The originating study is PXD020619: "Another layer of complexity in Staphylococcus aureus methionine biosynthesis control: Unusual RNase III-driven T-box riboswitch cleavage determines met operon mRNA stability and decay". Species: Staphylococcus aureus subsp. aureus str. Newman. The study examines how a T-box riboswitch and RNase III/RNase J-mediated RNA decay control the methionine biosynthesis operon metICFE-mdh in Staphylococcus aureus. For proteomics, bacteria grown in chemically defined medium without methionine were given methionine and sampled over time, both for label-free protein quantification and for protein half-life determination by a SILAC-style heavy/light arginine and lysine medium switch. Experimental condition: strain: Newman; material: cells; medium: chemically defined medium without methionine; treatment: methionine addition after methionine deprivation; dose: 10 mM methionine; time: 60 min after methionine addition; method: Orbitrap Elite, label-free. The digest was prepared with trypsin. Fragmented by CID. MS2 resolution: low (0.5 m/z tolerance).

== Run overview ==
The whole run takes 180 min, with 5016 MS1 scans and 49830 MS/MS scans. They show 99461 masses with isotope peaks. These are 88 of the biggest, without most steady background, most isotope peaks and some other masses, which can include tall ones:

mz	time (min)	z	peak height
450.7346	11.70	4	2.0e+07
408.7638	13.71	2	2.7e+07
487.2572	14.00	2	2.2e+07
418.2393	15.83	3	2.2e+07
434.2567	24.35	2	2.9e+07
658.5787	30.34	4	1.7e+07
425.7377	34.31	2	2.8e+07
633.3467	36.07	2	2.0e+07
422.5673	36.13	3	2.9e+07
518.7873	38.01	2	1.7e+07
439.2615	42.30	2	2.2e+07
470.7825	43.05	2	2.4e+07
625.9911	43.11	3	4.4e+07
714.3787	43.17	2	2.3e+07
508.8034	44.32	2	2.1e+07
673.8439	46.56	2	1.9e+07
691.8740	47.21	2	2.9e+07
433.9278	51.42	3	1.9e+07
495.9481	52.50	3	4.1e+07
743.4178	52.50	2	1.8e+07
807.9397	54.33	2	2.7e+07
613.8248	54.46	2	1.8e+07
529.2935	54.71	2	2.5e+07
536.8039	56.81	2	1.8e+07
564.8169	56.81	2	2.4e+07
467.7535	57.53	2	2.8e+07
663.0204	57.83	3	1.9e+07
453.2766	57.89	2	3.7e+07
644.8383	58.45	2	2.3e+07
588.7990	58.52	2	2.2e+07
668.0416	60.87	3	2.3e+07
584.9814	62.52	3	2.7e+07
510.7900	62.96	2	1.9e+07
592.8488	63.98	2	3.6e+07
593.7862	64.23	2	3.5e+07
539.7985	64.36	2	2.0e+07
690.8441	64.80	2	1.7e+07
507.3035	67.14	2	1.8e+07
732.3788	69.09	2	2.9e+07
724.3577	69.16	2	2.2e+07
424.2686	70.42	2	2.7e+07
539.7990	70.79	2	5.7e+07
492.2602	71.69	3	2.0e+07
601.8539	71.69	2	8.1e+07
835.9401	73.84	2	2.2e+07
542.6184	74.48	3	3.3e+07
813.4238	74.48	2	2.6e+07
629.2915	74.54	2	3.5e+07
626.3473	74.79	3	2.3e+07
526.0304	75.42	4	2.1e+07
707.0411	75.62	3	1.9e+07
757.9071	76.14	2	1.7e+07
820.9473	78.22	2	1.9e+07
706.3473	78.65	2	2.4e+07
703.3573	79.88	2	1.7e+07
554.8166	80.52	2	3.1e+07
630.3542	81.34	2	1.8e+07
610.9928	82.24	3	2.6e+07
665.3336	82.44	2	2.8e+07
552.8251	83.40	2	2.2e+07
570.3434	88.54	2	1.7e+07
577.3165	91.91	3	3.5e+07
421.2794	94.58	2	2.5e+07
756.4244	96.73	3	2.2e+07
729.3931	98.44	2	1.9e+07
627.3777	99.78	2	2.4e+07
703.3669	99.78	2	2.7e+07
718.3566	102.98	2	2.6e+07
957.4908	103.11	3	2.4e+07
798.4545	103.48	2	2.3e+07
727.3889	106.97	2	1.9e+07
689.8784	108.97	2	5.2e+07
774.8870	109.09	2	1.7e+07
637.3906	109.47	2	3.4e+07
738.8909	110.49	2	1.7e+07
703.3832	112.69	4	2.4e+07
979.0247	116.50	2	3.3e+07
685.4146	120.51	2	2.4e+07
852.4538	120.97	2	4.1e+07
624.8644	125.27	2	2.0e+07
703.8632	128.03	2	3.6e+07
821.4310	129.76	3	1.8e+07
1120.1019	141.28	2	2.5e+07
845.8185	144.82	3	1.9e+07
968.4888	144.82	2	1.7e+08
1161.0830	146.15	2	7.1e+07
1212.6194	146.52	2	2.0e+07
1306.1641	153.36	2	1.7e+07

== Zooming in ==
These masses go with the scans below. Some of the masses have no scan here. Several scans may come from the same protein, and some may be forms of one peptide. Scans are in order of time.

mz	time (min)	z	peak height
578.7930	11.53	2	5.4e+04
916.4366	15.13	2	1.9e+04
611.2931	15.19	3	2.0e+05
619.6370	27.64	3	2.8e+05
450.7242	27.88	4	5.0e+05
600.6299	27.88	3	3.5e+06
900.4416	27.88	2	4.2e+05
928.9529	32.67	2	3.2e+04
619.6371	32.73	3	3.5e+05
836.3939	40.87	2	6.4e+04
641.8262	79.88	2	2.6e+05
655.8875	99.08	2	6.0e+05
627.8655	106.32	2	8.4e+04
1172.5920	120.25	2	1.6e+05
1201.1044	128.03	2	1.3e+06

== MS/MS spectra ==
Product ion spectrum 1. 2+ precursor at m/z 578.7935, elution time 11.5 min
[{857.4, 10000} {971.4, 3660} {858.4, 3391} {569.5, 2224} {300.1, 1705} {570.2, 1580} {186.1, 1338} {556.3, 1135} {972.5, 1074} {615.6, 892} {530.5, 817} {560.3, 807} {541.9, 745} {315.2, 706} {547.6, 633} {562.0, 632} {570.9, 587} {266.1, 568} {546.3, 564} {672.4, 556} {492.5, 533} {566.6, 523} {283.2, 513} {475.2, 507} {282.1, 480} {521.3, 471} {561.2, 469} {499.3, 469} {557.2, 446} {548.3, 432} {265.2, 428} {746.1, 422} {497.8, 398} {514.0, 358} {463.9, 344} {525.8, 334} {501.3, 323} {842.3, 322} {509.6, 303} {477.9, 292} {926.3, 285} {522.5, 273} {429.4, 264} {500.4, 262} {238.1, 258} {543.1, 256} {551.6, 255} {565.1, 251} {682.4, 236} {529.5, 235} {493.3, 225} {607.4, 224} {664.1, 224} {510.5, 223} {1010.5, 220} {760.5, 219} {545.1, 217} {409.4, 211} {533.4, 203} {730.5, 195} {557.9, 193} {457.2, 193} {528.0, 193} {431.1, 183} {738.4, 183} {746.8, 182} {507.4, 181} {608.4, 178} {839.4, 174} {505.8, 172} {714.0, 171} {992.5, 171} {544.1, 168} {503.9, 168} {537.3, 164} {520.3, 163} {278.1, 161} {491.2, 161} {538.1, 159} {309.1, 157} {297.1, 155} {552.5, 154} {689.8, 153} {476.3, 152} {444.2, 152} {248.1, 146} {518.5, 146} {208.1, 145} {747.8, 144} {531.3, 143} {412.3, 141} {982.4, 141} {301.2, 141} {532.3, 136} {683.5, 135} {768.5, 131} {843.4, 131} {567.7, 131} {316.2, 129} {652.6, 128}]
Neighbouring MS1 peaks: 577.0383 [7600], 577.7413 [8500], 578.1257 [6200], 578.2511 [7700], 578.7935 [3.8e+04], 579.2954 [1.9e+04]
Call: [Carbamidomethyl]-KNPGEVC[Carbamidomethyl]PAK
Estimated confidence: favoured
Not ruled out: K[Carbamidomethyl]NPGEVC[Carbamidomethyl]PAK (outside chance)
The fragments leave the site open.
From: Alkyl hydroperoxide reductase C (ahpC, P0A0B5)
Fragment matches (best match):
mz,ion
857.4,y8+
971.4,y9+
858.4,y8+ isotope
569.5,p-H2O++
300.1,b2+
186.1,b1+
556.3,y5-H2O+
972.5,y9+ isotope
315.2,y3+
283.2,b2-NH3+
475.2,y4+
282.1,b2-H2O+
842.3,b7+
682.4,b6+
1010.5,b9+
476.3,y4+ isotope
683.5,b6+ isotope
843.4,b7+ isotope

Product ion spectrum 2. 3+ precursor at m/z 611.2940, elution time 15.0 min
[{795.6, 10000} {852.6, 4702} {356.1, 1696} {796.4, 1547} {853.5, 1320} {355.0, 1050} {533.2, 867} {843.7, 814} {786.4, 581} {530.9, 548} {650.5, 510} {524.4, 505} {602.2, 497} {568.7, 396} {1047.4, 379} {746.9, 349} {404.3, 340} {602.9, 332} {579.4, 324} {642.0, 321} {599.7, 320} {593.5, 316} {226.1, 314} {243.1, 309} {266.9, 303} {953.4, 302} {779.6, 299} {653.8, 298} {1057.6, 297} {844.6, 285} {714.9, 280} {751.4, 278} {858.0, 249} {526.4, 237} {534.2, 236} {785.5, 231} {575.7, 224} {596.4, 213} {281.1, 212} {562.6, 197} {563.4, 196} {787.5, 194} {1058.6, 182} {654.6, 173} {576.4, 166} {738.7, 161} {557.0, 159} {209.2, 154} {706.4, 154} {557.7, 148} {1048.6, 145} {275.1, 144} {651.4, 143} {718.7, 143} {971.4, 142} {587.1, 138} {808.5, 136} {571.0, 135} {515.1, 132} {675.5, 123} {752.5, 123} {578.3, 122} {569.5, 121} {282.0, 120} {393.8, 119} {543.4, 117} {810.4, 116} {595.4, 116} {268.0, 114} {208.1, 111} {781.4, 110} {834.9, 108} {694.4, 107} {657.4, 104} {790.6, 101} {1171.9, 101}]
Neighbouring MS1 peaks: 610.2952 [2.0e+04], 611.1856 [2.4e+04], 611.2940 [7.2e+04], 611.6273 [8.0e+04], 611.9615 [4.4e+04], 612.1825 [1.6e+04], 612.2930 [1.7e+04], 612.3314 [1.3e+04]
Call: KNPGEVC[Carbamidomethyl]PAKW[Dioxidation]EEGAK
Estimated confidence: probable
Not ruled out: nothing close
From: Alkyl hydroperoxide reductase C (ahpC, P0A0B5)
Fragment matches:
mz,ion
795.6,y14++
852.6,y15++
533.2,y5+
843.7,b15++ or y15-H2O++
786.4,y14-H2O++
650.5,b11++
524.4,y9++
1047.4,y9+
746.9,y13++
404.3,y4+
226.1,b2-NH3+
243.1,b2+
953.4,b9+
779.6,b13++
653.8,y11++
714.9,b12++
751.4,y6+
526.4,b5+
534.2,y5+ isotope
785.5,b7+
1048.6,y9+ isotope
752.5,y6+ isotope

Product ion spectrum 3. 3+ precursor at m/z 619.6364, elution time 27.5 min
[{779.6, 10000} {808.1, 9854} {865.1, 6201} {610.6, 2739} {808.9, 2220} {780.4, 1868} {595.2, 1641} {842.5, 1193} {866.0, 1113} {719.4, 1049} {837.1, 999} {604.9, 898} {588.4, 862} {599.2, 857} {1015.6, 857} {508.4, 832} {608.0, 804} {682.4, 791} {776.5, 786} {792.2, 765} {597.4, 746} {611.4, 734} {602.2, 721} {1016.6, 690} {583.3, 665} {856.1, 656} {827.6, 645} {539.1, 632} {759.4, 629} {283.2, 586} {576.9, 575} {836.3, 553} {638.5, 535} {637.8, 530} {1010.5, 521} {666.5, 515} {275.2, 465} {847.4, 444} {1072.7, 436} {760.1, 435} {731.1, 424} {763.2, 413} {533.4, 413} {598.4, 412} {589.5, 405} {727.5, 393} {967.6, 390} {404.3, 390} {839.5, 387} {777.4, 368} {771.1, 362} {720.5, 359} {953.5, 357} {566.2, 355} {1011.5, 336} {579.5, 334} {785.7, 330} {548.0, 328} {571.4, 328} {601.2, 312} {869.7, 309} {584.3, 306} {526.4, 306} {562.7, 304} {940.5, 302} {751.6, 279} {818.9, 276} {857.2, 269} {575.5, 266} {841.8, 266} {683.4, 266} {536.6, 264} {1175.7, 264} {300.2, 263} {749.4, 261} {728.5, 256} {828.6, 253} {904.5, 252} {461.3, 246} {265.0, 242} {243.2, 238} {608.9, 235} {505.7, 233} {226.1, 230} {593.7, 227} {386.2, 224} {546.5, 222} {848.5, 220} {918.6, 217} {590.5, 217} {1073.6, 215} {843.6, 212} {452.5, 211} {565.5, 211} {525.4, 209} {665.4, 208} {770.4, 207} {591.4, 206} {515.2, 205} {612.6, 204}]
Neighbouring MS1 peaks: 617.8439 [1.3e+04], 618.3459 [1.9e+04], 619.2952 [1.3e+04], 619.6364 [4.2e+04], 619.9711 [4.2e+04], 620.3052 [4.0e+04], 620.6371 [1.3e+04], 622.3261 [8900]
Call: [Carbamidomethyl]-KNPGEVC[Carbamidomethyl]PAKWEEGAK
Estimated confidence: outside chance
Not ruled out: KNPGE[Carbamidomethyl]VC[Carbamidomethyl]PAKWEEGAK (outside chance); K[Carbamidomethyl]NPGEVC[Carbamidomethyl]PAKWEEGAK (outside chance)
The fragments leave the site open.
From: Alkyl hydroperoxide reductase C (ahpC, P0A0B5), if the peptide is right
Fragment matches (best match):
mz,ion
779.6,y14++
842.5,b7+
719.4,y6+
588.4,y10++
1015.6,y9+
508.4,y9++
682.4,b6+
1016.6,y9+ isotope
583.3,b5+
1010.5,b9+
275.2,y3+
404.3,y4+
720.5,y6+ isotope
1011.5,b9+ isotope
584.3,b5+ isotope
683.4,b6+ isotope
1175.7,y10+
300.2,b2+
918.6,y8+
843.6,b7+ isotope
665.4,b6-NH3+

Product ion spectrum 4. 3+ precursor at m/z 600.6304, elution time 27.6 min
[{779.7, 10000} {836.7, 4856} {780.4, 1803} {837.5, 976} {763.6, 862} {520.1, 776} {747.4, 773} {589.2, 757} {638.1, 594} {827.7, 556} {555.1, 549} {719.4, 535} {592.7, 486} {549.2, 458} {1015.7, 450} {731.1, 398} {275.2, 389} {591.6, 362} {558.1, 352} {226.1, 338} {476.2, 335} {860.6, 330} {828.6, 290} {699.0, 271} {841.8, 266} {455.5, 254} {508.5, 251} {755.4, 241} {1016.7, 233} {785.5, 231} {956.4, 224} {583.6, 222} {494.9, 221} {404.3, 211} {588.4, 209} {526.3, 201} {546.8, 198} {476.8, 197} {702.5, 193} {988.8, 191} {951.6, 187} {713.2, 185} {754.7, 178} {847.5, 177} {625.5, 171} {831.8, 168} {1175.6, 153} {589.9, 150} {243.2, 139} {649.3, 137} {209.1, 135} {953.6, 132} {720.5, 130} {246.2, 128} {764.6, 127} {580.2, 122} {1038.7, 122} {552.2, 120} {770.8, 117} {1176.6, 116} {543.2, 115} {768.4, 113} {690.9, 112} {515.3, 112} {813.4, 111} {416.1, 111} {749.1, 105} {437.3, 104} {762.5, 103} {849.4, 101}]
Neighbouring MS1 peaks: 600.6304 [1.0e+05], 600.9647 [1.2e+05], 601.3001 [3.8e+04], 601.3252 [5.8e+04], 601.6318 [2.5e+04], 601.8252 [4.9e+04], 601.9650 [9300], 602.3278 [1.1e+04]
Against scan 2, the neutral mass is about 31.99 Da lighter. Shared peaks include scan 2's b5+, b7+ and y4+. Shifted by that mass, divided by the ion's charge: scan 2's b12++ to 699.0, b13++ to 763.6, y6+ to 719.4, y9+ to 1015.7, y11++ to 638.1.
Call: KNPGEVC[Carbamidomethyl]PAKWEEGAK
Estimated confidence: secure
Not ruled out: nothing close
From: Alkyl hydroperoxide reductase C (ahpC, P0A0B5)
Fragment matches:
mz,ion
779.7,y14++
836.7,y15++
763.6,b13++
520.1,y14+++
638.1,y11++
719.4,y6+
1015.7,y9+
731.1,y13++
275.2,y3+
226.1,b2-NH3+
699.0,b12++
1016.7,y9+ isotope
785.5,b7+
404.3,y4+
588.4,y10++
526.3,b5+
720.5,y6+ isotope

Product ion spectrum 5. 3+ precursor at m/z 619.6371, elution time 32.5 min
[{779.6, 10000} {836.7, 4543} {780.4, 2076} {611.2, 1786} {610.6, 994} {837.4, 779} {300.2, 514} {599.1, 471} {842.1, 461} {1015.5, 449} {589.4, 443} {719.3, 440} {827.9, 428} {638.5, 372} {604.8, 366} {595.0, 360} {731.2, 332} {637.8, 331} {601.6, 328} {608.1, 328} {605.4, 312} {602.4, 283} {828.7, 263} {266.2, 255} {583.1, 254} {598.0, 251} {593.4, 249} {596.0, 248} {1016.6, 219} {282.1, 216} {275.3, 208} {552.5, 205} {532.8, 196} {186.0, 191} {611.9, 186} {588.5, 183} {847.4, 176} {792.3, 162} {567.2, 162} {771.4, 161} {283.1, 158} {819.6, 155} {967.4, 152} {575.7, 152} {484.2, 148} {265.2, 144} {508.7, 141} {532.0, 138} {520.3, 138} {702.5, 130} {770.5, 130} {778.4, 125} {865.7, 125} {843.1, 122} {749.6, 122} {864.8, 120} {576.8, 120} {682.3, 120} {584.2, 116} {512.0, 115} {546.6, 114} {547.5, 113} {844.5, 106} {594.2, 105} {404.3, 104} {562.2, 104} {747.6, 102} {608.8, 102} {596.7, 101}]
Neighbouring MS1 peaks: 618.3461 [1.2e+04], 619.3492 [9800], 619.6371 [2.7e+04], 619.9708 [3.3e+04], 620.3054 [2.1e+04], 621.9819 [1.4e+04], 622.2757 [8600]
Relative to scan 4, this peptide measures about 57.02 Da heavier. The peaks in common include scan 4's y3+, y6+, y9+, y11++, y14++ and y15++. Shifted by that mass: scan 4's b5+ to 583.1.
Call: [Carbamidomethyl]-KNPGEVC[Carbamidomethyl]PAKWEEGAK
Estimated confidence: uncertain
Not ruled out: K[Carbamidomethyl]NPGEVC[Carbamidomethyl]PAKWEEGAK (outside chance)
The fragments leave the site open.
From: Alkyl hydroperoxide reductase C (ahpC, P0A0B5)
Fragment matches (best match):
mz,ion
779.6,y14++
836.7,y15++
300.2,b2+
1015.5,y9+
719.3,y6+
637.8,y11++
583.1,b5+
1016.6,y9+ isotope
282.1,b2-H2O+
275.3,y3+
584.2,b5+ isotope

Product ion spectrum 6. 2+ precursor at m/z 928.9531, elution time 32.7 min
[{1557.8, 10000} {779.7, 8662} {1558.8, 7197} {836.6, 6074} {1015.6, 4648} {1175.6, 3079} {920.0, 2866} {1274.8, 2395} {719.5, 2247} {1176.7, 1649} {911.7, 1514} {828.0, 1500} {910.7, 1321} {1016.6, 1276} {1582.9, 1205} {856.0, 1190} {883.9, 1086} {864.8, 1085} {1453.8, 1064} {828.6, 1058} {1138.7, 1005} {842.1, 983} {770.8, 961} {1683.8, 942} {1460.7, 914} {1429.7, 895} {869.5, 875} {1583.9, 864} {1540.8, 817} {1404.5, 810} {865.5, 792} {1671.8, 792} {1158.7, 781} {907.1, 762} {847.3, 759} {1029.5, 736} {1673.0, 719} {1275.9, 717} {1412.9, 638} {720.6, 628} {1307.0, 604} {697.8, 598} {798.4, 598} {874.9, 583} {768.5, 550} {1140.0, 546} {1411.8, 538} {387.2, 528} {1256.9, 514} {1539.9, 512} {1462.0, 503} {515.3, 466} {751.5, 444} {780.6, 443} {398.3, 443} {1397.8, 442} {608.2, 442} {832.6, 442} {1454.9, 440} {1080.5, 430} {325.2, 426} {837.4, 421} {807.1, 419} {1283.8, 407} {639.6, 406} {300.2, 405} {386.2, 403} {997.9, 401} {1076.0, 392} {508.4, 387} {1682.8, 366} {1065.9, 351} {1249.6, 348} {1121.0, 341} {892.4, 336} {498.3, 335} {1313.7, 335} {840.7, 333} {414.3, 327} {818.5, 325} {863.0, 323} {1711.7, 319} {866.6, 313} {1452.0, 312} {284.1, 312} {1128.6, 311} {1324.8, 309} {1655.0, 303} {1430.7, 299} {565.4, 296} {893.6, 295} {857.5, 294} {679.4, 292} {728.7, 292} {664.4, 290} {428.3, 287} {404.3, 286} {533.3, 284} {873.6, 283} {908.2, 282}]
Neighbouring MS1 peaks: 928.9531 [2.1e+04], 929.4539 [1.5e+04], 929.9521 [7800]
Relative to scan 4, this peptide measures about 57.02 Da heavier. Shared peaks include scan 4's y4+, y6+, y9+, y14++ and y15++.
Call: [Carbamidomethyl]-KNPGEVC[Carbamidomethyl]PAKWEEGAK
Estimated confidence: uncertain
Not ruled out: K[Carbamidomethyl]NPGEVC[Carbamidomethyl]PAKWEEGAK (outside chance)
The fragments leave the site open.
From: Alkyl hydroperoxide reductase C (ahpC, P0A0B5)
Fragment matches (best match):
mz,ion
1557.8,y14+
779.7,y14++
1558.8,y14+ isotope
836.6,y15++
1015.6,y9+
1175.6,y10+
920.0,p-H2O++
1274.8,y11+
719.5,y6+
1176.7,y10+ isotope
1016.6,y9+ isotope
1582.9,b13+
856.0,b15++
1453.8,b12+
1138.7,b10+
1460.7,y13+
1583.9,b13+ isotope
1540.8,y14-NH3+
1671.8,y15+
1158.7,y10-NH3+
1275.9,y11+ isotope
720.6,y6+ isotope
387.2,y4-NH3+
515.3,y5-H2O+
1454.9,b12+ isotope
300.2,b2+
386.2,y4-H2O+
508.4,y9++
1324.8,b11+
565.4,b5-H2O+
664.4,b6-H2O+
404.3,y4+
533.3,y5+

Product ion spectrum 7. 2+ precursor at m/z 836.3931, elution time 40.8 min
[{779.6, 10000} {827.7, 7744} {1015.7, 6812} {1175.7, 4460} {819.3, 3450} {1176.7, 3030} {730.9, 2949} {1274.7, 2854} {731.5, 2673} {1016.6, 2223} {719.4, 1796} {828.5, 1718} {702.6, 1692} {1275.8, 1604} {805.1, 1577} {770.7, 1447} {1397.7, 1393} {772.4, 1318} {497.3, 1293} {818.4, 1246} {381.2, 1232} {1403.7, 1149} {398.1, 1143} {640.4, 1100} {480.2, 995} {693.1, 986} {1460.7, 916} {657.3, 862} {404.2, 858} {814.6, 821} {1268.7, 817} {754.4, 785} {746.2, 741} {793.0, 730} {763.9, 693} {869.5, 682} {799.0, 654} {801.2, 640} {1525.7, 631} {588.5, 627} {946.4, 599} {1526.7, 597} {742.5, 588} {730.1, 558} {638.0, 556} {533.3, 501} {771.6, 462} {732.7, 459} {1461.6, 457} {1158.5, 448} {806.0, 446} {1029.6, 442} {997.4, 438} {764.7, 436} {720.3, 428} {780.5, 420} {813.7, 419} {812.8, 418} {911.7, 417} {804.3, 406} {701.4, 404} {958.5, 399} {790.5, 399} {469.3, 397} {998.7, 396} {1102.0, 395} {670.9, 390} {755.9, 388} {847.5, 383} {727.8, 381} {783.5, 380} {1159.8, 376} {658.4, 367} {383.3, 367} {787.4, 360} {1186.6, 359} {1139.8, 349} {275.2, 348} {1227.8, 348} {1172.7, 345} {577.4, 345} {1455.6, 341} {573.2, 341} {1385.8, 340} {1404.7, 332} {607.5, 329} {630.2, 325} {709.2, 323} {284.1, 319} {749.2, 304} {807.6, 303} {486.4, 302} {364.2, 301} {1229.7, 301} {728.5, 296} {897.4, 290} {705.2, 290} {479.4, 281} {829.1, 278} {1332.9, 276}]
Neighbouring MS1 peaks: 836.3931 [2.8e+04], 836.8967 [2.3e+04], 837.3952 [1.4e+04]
Against scan 4, this peptide measures about 128.10 Da lighter. Shared peaks include that scan's y3+, y4+, y6+, y9+, y13++ and y14++. Shifted by that mass: that scan's b5+ to 398.1 (b4+ here), b7+ to 657.3 (b6+ here).
Call: NPGEVC[Carbamidomethyl]PAKWEEGAK
Estimated confidence: secure
Not ruled out: nothing close
From: Alkyl hydroperoxide reductase C (ahpC, P0A0B5)
Fragment matches:
mz,ion
779.6,y14++
827.7,p-H2O++
1015.7,y9+
1175.7,y10+
1176.7,y10+ isotope
730.9,y13++
1274.7,y11+
1016.6,y9+ isotope
719.4,y6+
702.6,y12++
1275.8,y11+ isotope
1397.7,b12+
497.3,b5+
381.2,b4-NH3+
1403.7,y12+
398.1,b4+
640.4,b6-NH3+
480.2,b5-NH3+
1460.7,y13+
657.3,b6+
404.2,y4+
1268.7,b11+
754.4,b7+
1525.7,b14+
1526.7,b14+ isotope
533.3,y5+
1461.6,y13+ isotope
1158.5,y10-NH3+
720.3,y6+ isotope
701.4,y6-H2O+
469.3,a5+
847.5,y7+
658.4,b6+ isotope
275.2,y3+
1385.8,y12-H2O+
1404.7,y12+ isotope
479.4,b5-H2O+

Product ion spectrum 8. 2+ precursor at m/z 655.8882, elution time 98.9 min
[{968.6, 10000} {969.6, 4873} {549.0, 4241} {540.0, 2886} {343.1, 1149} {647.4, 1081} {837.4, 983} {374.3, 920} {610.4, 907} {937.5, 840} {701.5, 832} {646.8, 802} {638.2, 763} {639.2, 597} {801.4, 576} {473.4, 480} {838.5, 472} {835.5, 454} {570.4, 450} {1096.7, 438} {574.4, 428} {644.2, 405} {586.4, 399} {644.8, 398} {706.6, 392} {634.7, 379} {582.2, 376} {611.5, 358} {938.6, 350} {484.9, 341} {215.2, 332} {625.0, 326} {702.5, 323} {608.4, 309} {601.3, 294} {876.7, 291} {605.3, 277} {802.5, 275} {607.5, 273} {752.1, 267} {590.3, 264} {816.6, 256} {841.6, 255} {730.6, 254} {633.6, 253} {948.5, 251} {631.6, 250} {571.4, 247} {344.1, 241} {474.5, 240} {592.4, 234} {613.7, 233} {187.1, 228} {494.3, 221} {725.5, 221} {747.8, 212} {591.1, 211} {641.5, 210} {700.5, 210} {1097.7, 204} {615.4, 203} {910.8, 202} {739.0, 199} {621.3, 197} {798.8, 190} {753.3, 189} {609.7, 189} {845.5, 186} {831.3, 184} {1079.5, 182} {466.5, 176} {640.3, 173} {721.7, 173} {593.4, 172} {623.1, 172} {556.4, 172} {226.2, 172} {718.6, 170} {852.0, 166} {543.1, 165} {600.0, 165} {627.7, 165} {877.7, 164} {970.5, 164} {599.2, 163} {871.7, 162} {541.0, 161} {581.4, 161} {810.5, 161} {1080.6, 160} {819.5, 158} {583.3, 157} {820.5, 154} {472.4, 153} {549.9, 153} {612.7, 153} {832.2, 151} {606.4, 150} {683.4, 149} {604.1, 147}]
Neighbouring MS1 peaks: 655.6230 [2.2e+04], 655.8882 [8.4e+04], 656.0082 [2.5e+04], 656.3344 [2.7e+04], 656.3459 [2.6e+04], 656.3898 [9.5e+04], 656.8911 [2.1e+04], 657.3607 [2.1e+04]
Call: TLQPGLDLVGK[Carbamidomethyl]I
Estimated confidence: favoured
Not ruled out: nothing close
From: Alkyl hydroperoxide reductase C (ahpC, P0A0B5), if the peptide is right
Fragment matches:
mz,ion
968.6,y9+
969.6,y9+ isotope
549.0,y10++
540.0,y10-H2O++
343.1,b3+
374.3,y3+
610.4,b6+
937.5,b9+
701.5,y6+
646.8,p-H2O++
473.4,y4+
1096.7,y10+
586.4,y5+
611.5,b6+ isotope
938.6,b9+ isotope
215.2,b2+
702.5,y6+ isotope
592.4,b6-H2O+
187.1,a2+
725.5,b7+
1097.7,y10+ isotope

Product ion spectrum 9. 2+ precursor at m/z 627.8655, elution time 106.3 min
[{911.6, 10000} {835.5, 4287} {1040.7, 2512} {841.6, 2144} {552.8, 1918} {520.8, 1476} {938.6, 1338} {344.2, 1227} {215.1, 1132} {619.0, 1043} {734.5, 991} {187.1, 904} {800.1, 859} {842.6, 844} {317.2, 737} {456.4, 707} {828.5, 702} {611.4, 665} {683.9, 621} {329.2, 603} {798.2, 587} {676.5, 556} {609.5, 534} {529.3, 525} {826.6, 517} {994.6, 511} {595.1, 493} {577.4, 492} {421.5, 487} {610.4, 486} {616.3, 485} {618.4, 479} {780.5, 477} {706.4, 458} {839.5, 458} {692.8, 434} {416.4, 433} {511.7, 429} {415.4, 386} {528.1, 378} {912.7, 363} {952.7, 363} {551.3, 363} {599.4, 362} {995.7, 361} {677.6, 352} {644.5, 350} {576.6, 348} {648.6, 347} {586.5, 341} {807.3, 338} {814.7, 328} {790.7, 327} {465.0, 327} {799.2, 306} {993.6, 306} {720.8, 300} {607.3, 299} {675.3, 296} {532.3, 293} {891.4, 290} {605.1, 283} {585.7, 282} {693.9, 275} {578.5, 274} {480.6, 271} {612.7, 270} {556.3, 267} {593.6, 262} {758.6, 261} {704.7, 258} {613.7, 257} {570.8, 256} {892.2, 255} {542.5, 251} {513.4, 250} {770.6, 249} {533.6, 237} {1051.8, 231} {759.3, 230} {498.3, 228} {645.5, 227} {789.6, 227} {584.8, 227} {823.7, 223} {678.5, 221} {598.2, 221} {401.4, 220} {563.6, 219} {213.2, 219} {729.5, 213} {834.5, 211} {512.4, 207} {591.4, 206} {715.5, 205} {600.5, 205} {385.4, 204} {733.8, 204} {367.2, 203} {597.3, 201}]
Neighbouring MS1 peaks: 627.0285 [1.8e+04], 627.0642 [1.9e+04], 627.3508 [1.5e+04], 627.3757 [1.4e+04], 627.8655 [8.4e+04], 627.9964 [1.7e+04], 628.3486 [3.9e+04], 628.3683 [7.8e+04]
Call: TLQ[Deamidated]PGLDLVGKI
Estimated confidence: probable
Not ruled out: nothing close
From: Alkyl hydroperoxide reductase C (ahpC, P0A0B5)
Fragment matches:
mz,ion
911.6,y9+
1040.7,y10+
520.8,y10++
938.6,b9+
344.2,b3+
215.1,b2+
619.0,p-H2O++
187.1,a2+
317.2,y3+
611.4,b6+
529.3,y5+
839.5,b8+
416.4,y4+
912.7,y9+ isotope
644.5,y6+
498.3,b5+

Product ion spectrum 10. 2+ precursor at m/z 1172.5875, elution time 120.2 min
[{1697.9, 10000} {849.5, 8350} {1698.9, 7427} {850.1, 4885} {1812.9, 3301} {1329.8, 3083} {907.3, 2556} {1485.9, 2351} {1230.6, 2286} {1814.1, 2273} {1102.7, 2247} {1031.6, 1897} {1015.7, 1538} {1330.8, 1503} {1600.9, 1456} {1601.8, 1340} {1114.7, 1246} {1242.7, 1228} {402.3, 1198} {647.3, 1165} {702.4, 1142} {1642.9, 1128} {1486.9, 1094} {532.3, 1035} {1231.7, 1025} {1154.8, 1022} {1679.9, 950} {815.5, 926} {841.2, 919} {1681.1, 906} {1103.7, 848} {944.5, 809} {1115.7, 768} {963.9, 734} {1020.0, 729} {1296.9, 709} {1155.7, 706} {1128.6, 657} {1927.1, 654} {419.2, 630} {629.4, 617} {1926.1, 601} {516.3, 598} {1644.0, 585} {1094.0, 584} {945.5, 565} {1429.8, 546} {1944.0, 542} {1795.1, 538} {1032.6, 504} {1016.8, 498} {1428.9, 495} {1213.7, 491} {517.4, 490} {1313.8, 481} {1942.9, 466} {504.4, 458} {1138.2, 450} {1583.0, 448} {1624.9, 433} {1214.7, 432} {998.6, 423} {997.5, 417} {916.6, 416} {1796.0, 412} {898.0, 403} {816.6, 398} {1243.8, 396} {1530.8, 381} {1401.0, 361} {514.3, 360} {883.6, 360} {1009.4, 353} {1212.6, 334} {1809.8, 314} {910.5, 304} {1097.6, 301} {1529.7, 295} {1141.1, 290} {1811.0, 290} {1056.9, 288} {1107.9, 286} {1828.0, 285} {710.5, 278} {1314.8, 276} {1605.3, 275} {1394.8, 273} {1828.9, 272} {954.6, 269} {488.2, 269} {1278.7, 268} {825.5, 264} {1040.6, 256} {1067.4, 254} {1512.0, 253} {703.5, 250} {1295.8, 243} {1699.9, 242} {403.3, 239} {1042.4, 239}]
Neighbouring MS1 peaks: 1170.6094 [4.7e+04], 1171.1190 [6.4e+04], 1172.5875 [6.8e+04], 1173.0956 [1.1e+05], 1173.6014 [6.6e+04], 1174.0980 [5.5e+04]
Call: GTFIIDPDGVVQASEINADGIGR
Estimated confidence: secure
Not ruled out: nothing close
From: Alkyl hydroperoxide reductase C (ahpC, P0A0B5)
Fragment matches:
mz,ion
1697.9,y17+
849.5,y17++
1698.9,y17+ isotope
1812.9,y18+
1329.8,y13+
907.3,y18++
1485.9,y15+
1230.6,y12+
1814.1,y18+ isotope
1102.7,y11+
1031.6,y10+
1015.7,b10+
1330.8,y13+ isotope
1600.9,y16+
1601.8,y16+ isotope
1114.7,b11+
1242.7,b12+
402.3,y4+
647.3,b6+
702.4,y7+
1642.9,b16+
1486.9,y15+ isotope
532.3,b5+
1231.7,y12+ isotope
1679.9,y17-H2O+
815.5,y8+
1681.1,y17-H2O+ isotope
1103.7,y11+ isotope
944.5,y9+
1115.7,b11+ isotope
419.2,b4+
629.4,b6-H2O+
1644.0,b16+ isotope
945.5,y9+ isotope
1429.8,y14+ isotope
1944.0,b19+ isotope
1032.6,y10+ isotope
1016.8,b10+ isotope
1428.9,y14+
1213.7,y12-NH3+
517.4,y5+
1313.8,b13+
1942.9,b19+
504.4,a5+
1624.9,b16-H2O+
997.5,b10-H2O+
916.6,b9+
816.6,y8+ isotope
1243.8,b12+ isotope
514.3,b5-H2O+
1212.6,y12-H2O+
1529.7,b15+
1828.0,b18+
1314.8,b13+ isotope
1828.9,b18+ isotope
703.5,y7+ isotope
1295.8,b13-H2O+
403.3,y4+ isotope

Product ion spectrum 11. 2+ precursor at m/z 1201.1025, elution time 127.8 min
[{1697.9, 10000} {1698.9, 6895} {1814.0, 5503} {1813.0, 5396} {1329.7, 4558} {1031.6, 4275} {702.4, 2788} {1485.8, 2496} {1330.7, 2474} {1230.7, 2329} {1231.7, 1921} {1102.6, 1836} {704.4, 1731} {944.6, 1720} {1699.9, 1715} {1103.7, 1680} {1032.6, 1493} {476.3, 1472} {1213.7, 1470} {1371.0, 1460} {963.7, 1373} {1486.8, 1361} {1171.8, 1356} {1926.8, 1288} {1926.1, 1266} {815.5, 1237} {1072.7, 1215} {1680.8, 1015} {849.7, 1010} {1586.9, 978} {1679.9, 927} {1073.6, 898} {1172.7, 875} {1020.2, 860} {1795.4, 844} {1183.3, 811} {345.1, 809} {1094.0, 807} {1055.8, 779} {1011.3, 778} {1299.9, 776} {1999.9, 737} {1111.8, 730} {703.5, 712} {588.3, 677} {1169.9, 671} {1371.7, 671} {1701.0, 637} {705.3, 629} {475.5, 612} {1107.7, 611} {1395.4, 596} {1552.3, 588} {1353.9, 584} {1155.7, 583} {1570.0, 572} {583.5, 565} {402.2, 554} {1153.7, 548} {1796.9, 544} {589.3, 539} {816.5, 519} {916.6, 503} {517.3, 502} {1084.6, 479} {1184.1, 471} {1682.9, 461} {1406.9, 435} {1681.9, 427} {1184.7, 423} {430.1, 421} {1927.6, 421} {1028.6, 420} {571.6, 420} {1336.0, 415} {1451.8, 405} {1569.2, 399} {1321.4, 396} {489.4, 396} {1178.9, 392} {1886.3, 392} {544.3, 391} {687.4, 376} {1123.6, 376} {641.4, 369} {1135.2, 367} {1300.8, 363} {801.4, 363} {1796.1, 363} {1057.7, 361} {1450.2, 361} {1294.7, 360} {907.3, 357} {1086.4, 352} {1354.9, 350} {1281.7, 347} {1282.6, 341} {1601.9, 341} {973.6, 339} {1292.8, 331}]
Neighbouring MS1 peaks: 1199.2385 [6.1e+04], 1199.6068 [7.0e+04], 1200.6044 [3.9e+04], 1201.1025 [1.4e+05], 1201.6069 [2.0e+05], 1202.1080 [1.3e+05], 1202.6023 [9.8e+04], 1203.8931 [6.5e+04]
Relative to scan 10, the neutral mass is about 57.03 Da heavier. Recurring here: that scan's y10+, y11+, y12+, y13+, y15+, y17+, y17++ and y18+. Moved by the same mass: scan 10's b4+ to 476.3, b6+ to 704.4, b9+ to 973.6, b10+ to 1072.7, b11+ to 1171.8.
Call: [Carbamidomethyl]-GTFIIDPDGVVQASEINADGIGR
Estimated confidence: uncertain
Not ruled out: nothing close
From: Alkyl hydroperoxide reductase C (ahpC, P0A0B5), if the peptide is right
Fragment matches:
mz,ion
1697.9,y17+
1698.9,y17+ isotope
1813.0,y18+
1329.7,y13+
1031.6,y10+
702.4,y7+
1485.8,y15+
1330.7,y13+ isotope
1230.7,y12+
1231.7,y12+ isotope
1102.6,y11+
704.4,b6+
944.6,y9+
1032.6,y10+ isotope
476.3,b4+
1213.7,y12-NH3+
963.7,y19++
1486.8,y15+ isotope
1171.8,b11+
1926.1,y19+
815.5,y8+
1072.7,b10+
1680.8,y17-H2O+ isotope
849.7,y17++
1586.9,b15+
1679.9,y17-H2O+
1073.6,b10+ isotope
1172.7,b11+ isotope
1020.2,y20++
1094.0,y21++
1999.9,b19+
703.5,y7+ isotope
588.3,y6+
705.3,b6+ isotope
1353.9,b13-NH3+
402.2,y4+
1153.7,b11-H2O+
1796.9,b17-NH3+
816.5,y8+ isotope
916.6,b8+
517.3,y5+
1084.6,y11-H2O+
687.4,b6-NH3+
1354.9,b13-NH3+ isotope
1281.7,b12-H2O+
973.6,b9+

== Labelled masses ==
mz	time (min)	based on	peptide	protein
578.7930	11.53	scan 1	[Carbamidomethyl]-KNPGEVC[Carbamidomethyl]PAK (site uncertain)	ahpC
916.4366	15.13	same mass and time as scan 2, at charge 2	KNPGEVC[Carbamidomethyl]PAKW[Dioxidation]EEGAK	ahpC
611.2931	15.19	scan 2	KNPGEVC[Carbamidomethyl]PAKW[Dioxidation]EEGAK	ahpC
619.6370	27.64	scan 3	[Carbamidomethyl]-KNPGEVC[Carbamidomethyl]PAKWEEGAK (only a guess)	ahpC, if the peptide is right
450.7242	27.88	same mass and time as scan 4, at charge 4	KNPGEVC[Carbamidomethyl]PAKWEEGAK	ahpC
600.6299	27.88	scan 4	KNPGEVC[Carbamidomethyl]PAKWEEGAK	ahpC
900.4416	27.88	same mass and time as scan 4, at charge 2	KNPGEVC[Carbamidomethyl]PAKWEEGAK	ahpC
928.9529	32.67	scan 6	[Carbamidomethyl]-KNPGEVC[Carbamidomethyl]PAKWEEGAK (site uncertain)	ahpC
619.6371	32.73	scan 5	[Carbamidomethyl]-KNPGEVC[Carbamidomethyl]PAKWEEGAK (site uncertain)	ahpC
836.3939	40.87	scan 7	NPGEVC[Carbamidomethyl]PAKWEEGAK	ahpC
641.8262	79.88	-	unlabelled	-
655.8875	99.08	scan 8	TLQPGLDLVGK[Carbamidomethyl]I (uncertain)	ahpC, if the peptide is right
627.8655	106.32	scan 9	TLQ[Deamidated]PGLDLVGKI	ahpC
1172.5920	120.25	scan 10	GTFIIDPDGVVQASEINADGIGR	ahpC
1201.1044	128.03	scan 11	[Carbamidomethyl]-GTFIIDPDGVVQASEINADGIGR (uncertain)	ahpC, if the peptide is right

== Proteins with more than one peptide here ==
- Scans 1, 2, 4, 5, 6, 7, 9 and 10: 5 peptides of Alkyl hydroperoxide reductase C (ahpC, P0A0B5). These scans cover residues 123-145 and 162-189 of its 189 residues. Scans 3, 8 and 11 may belong here too.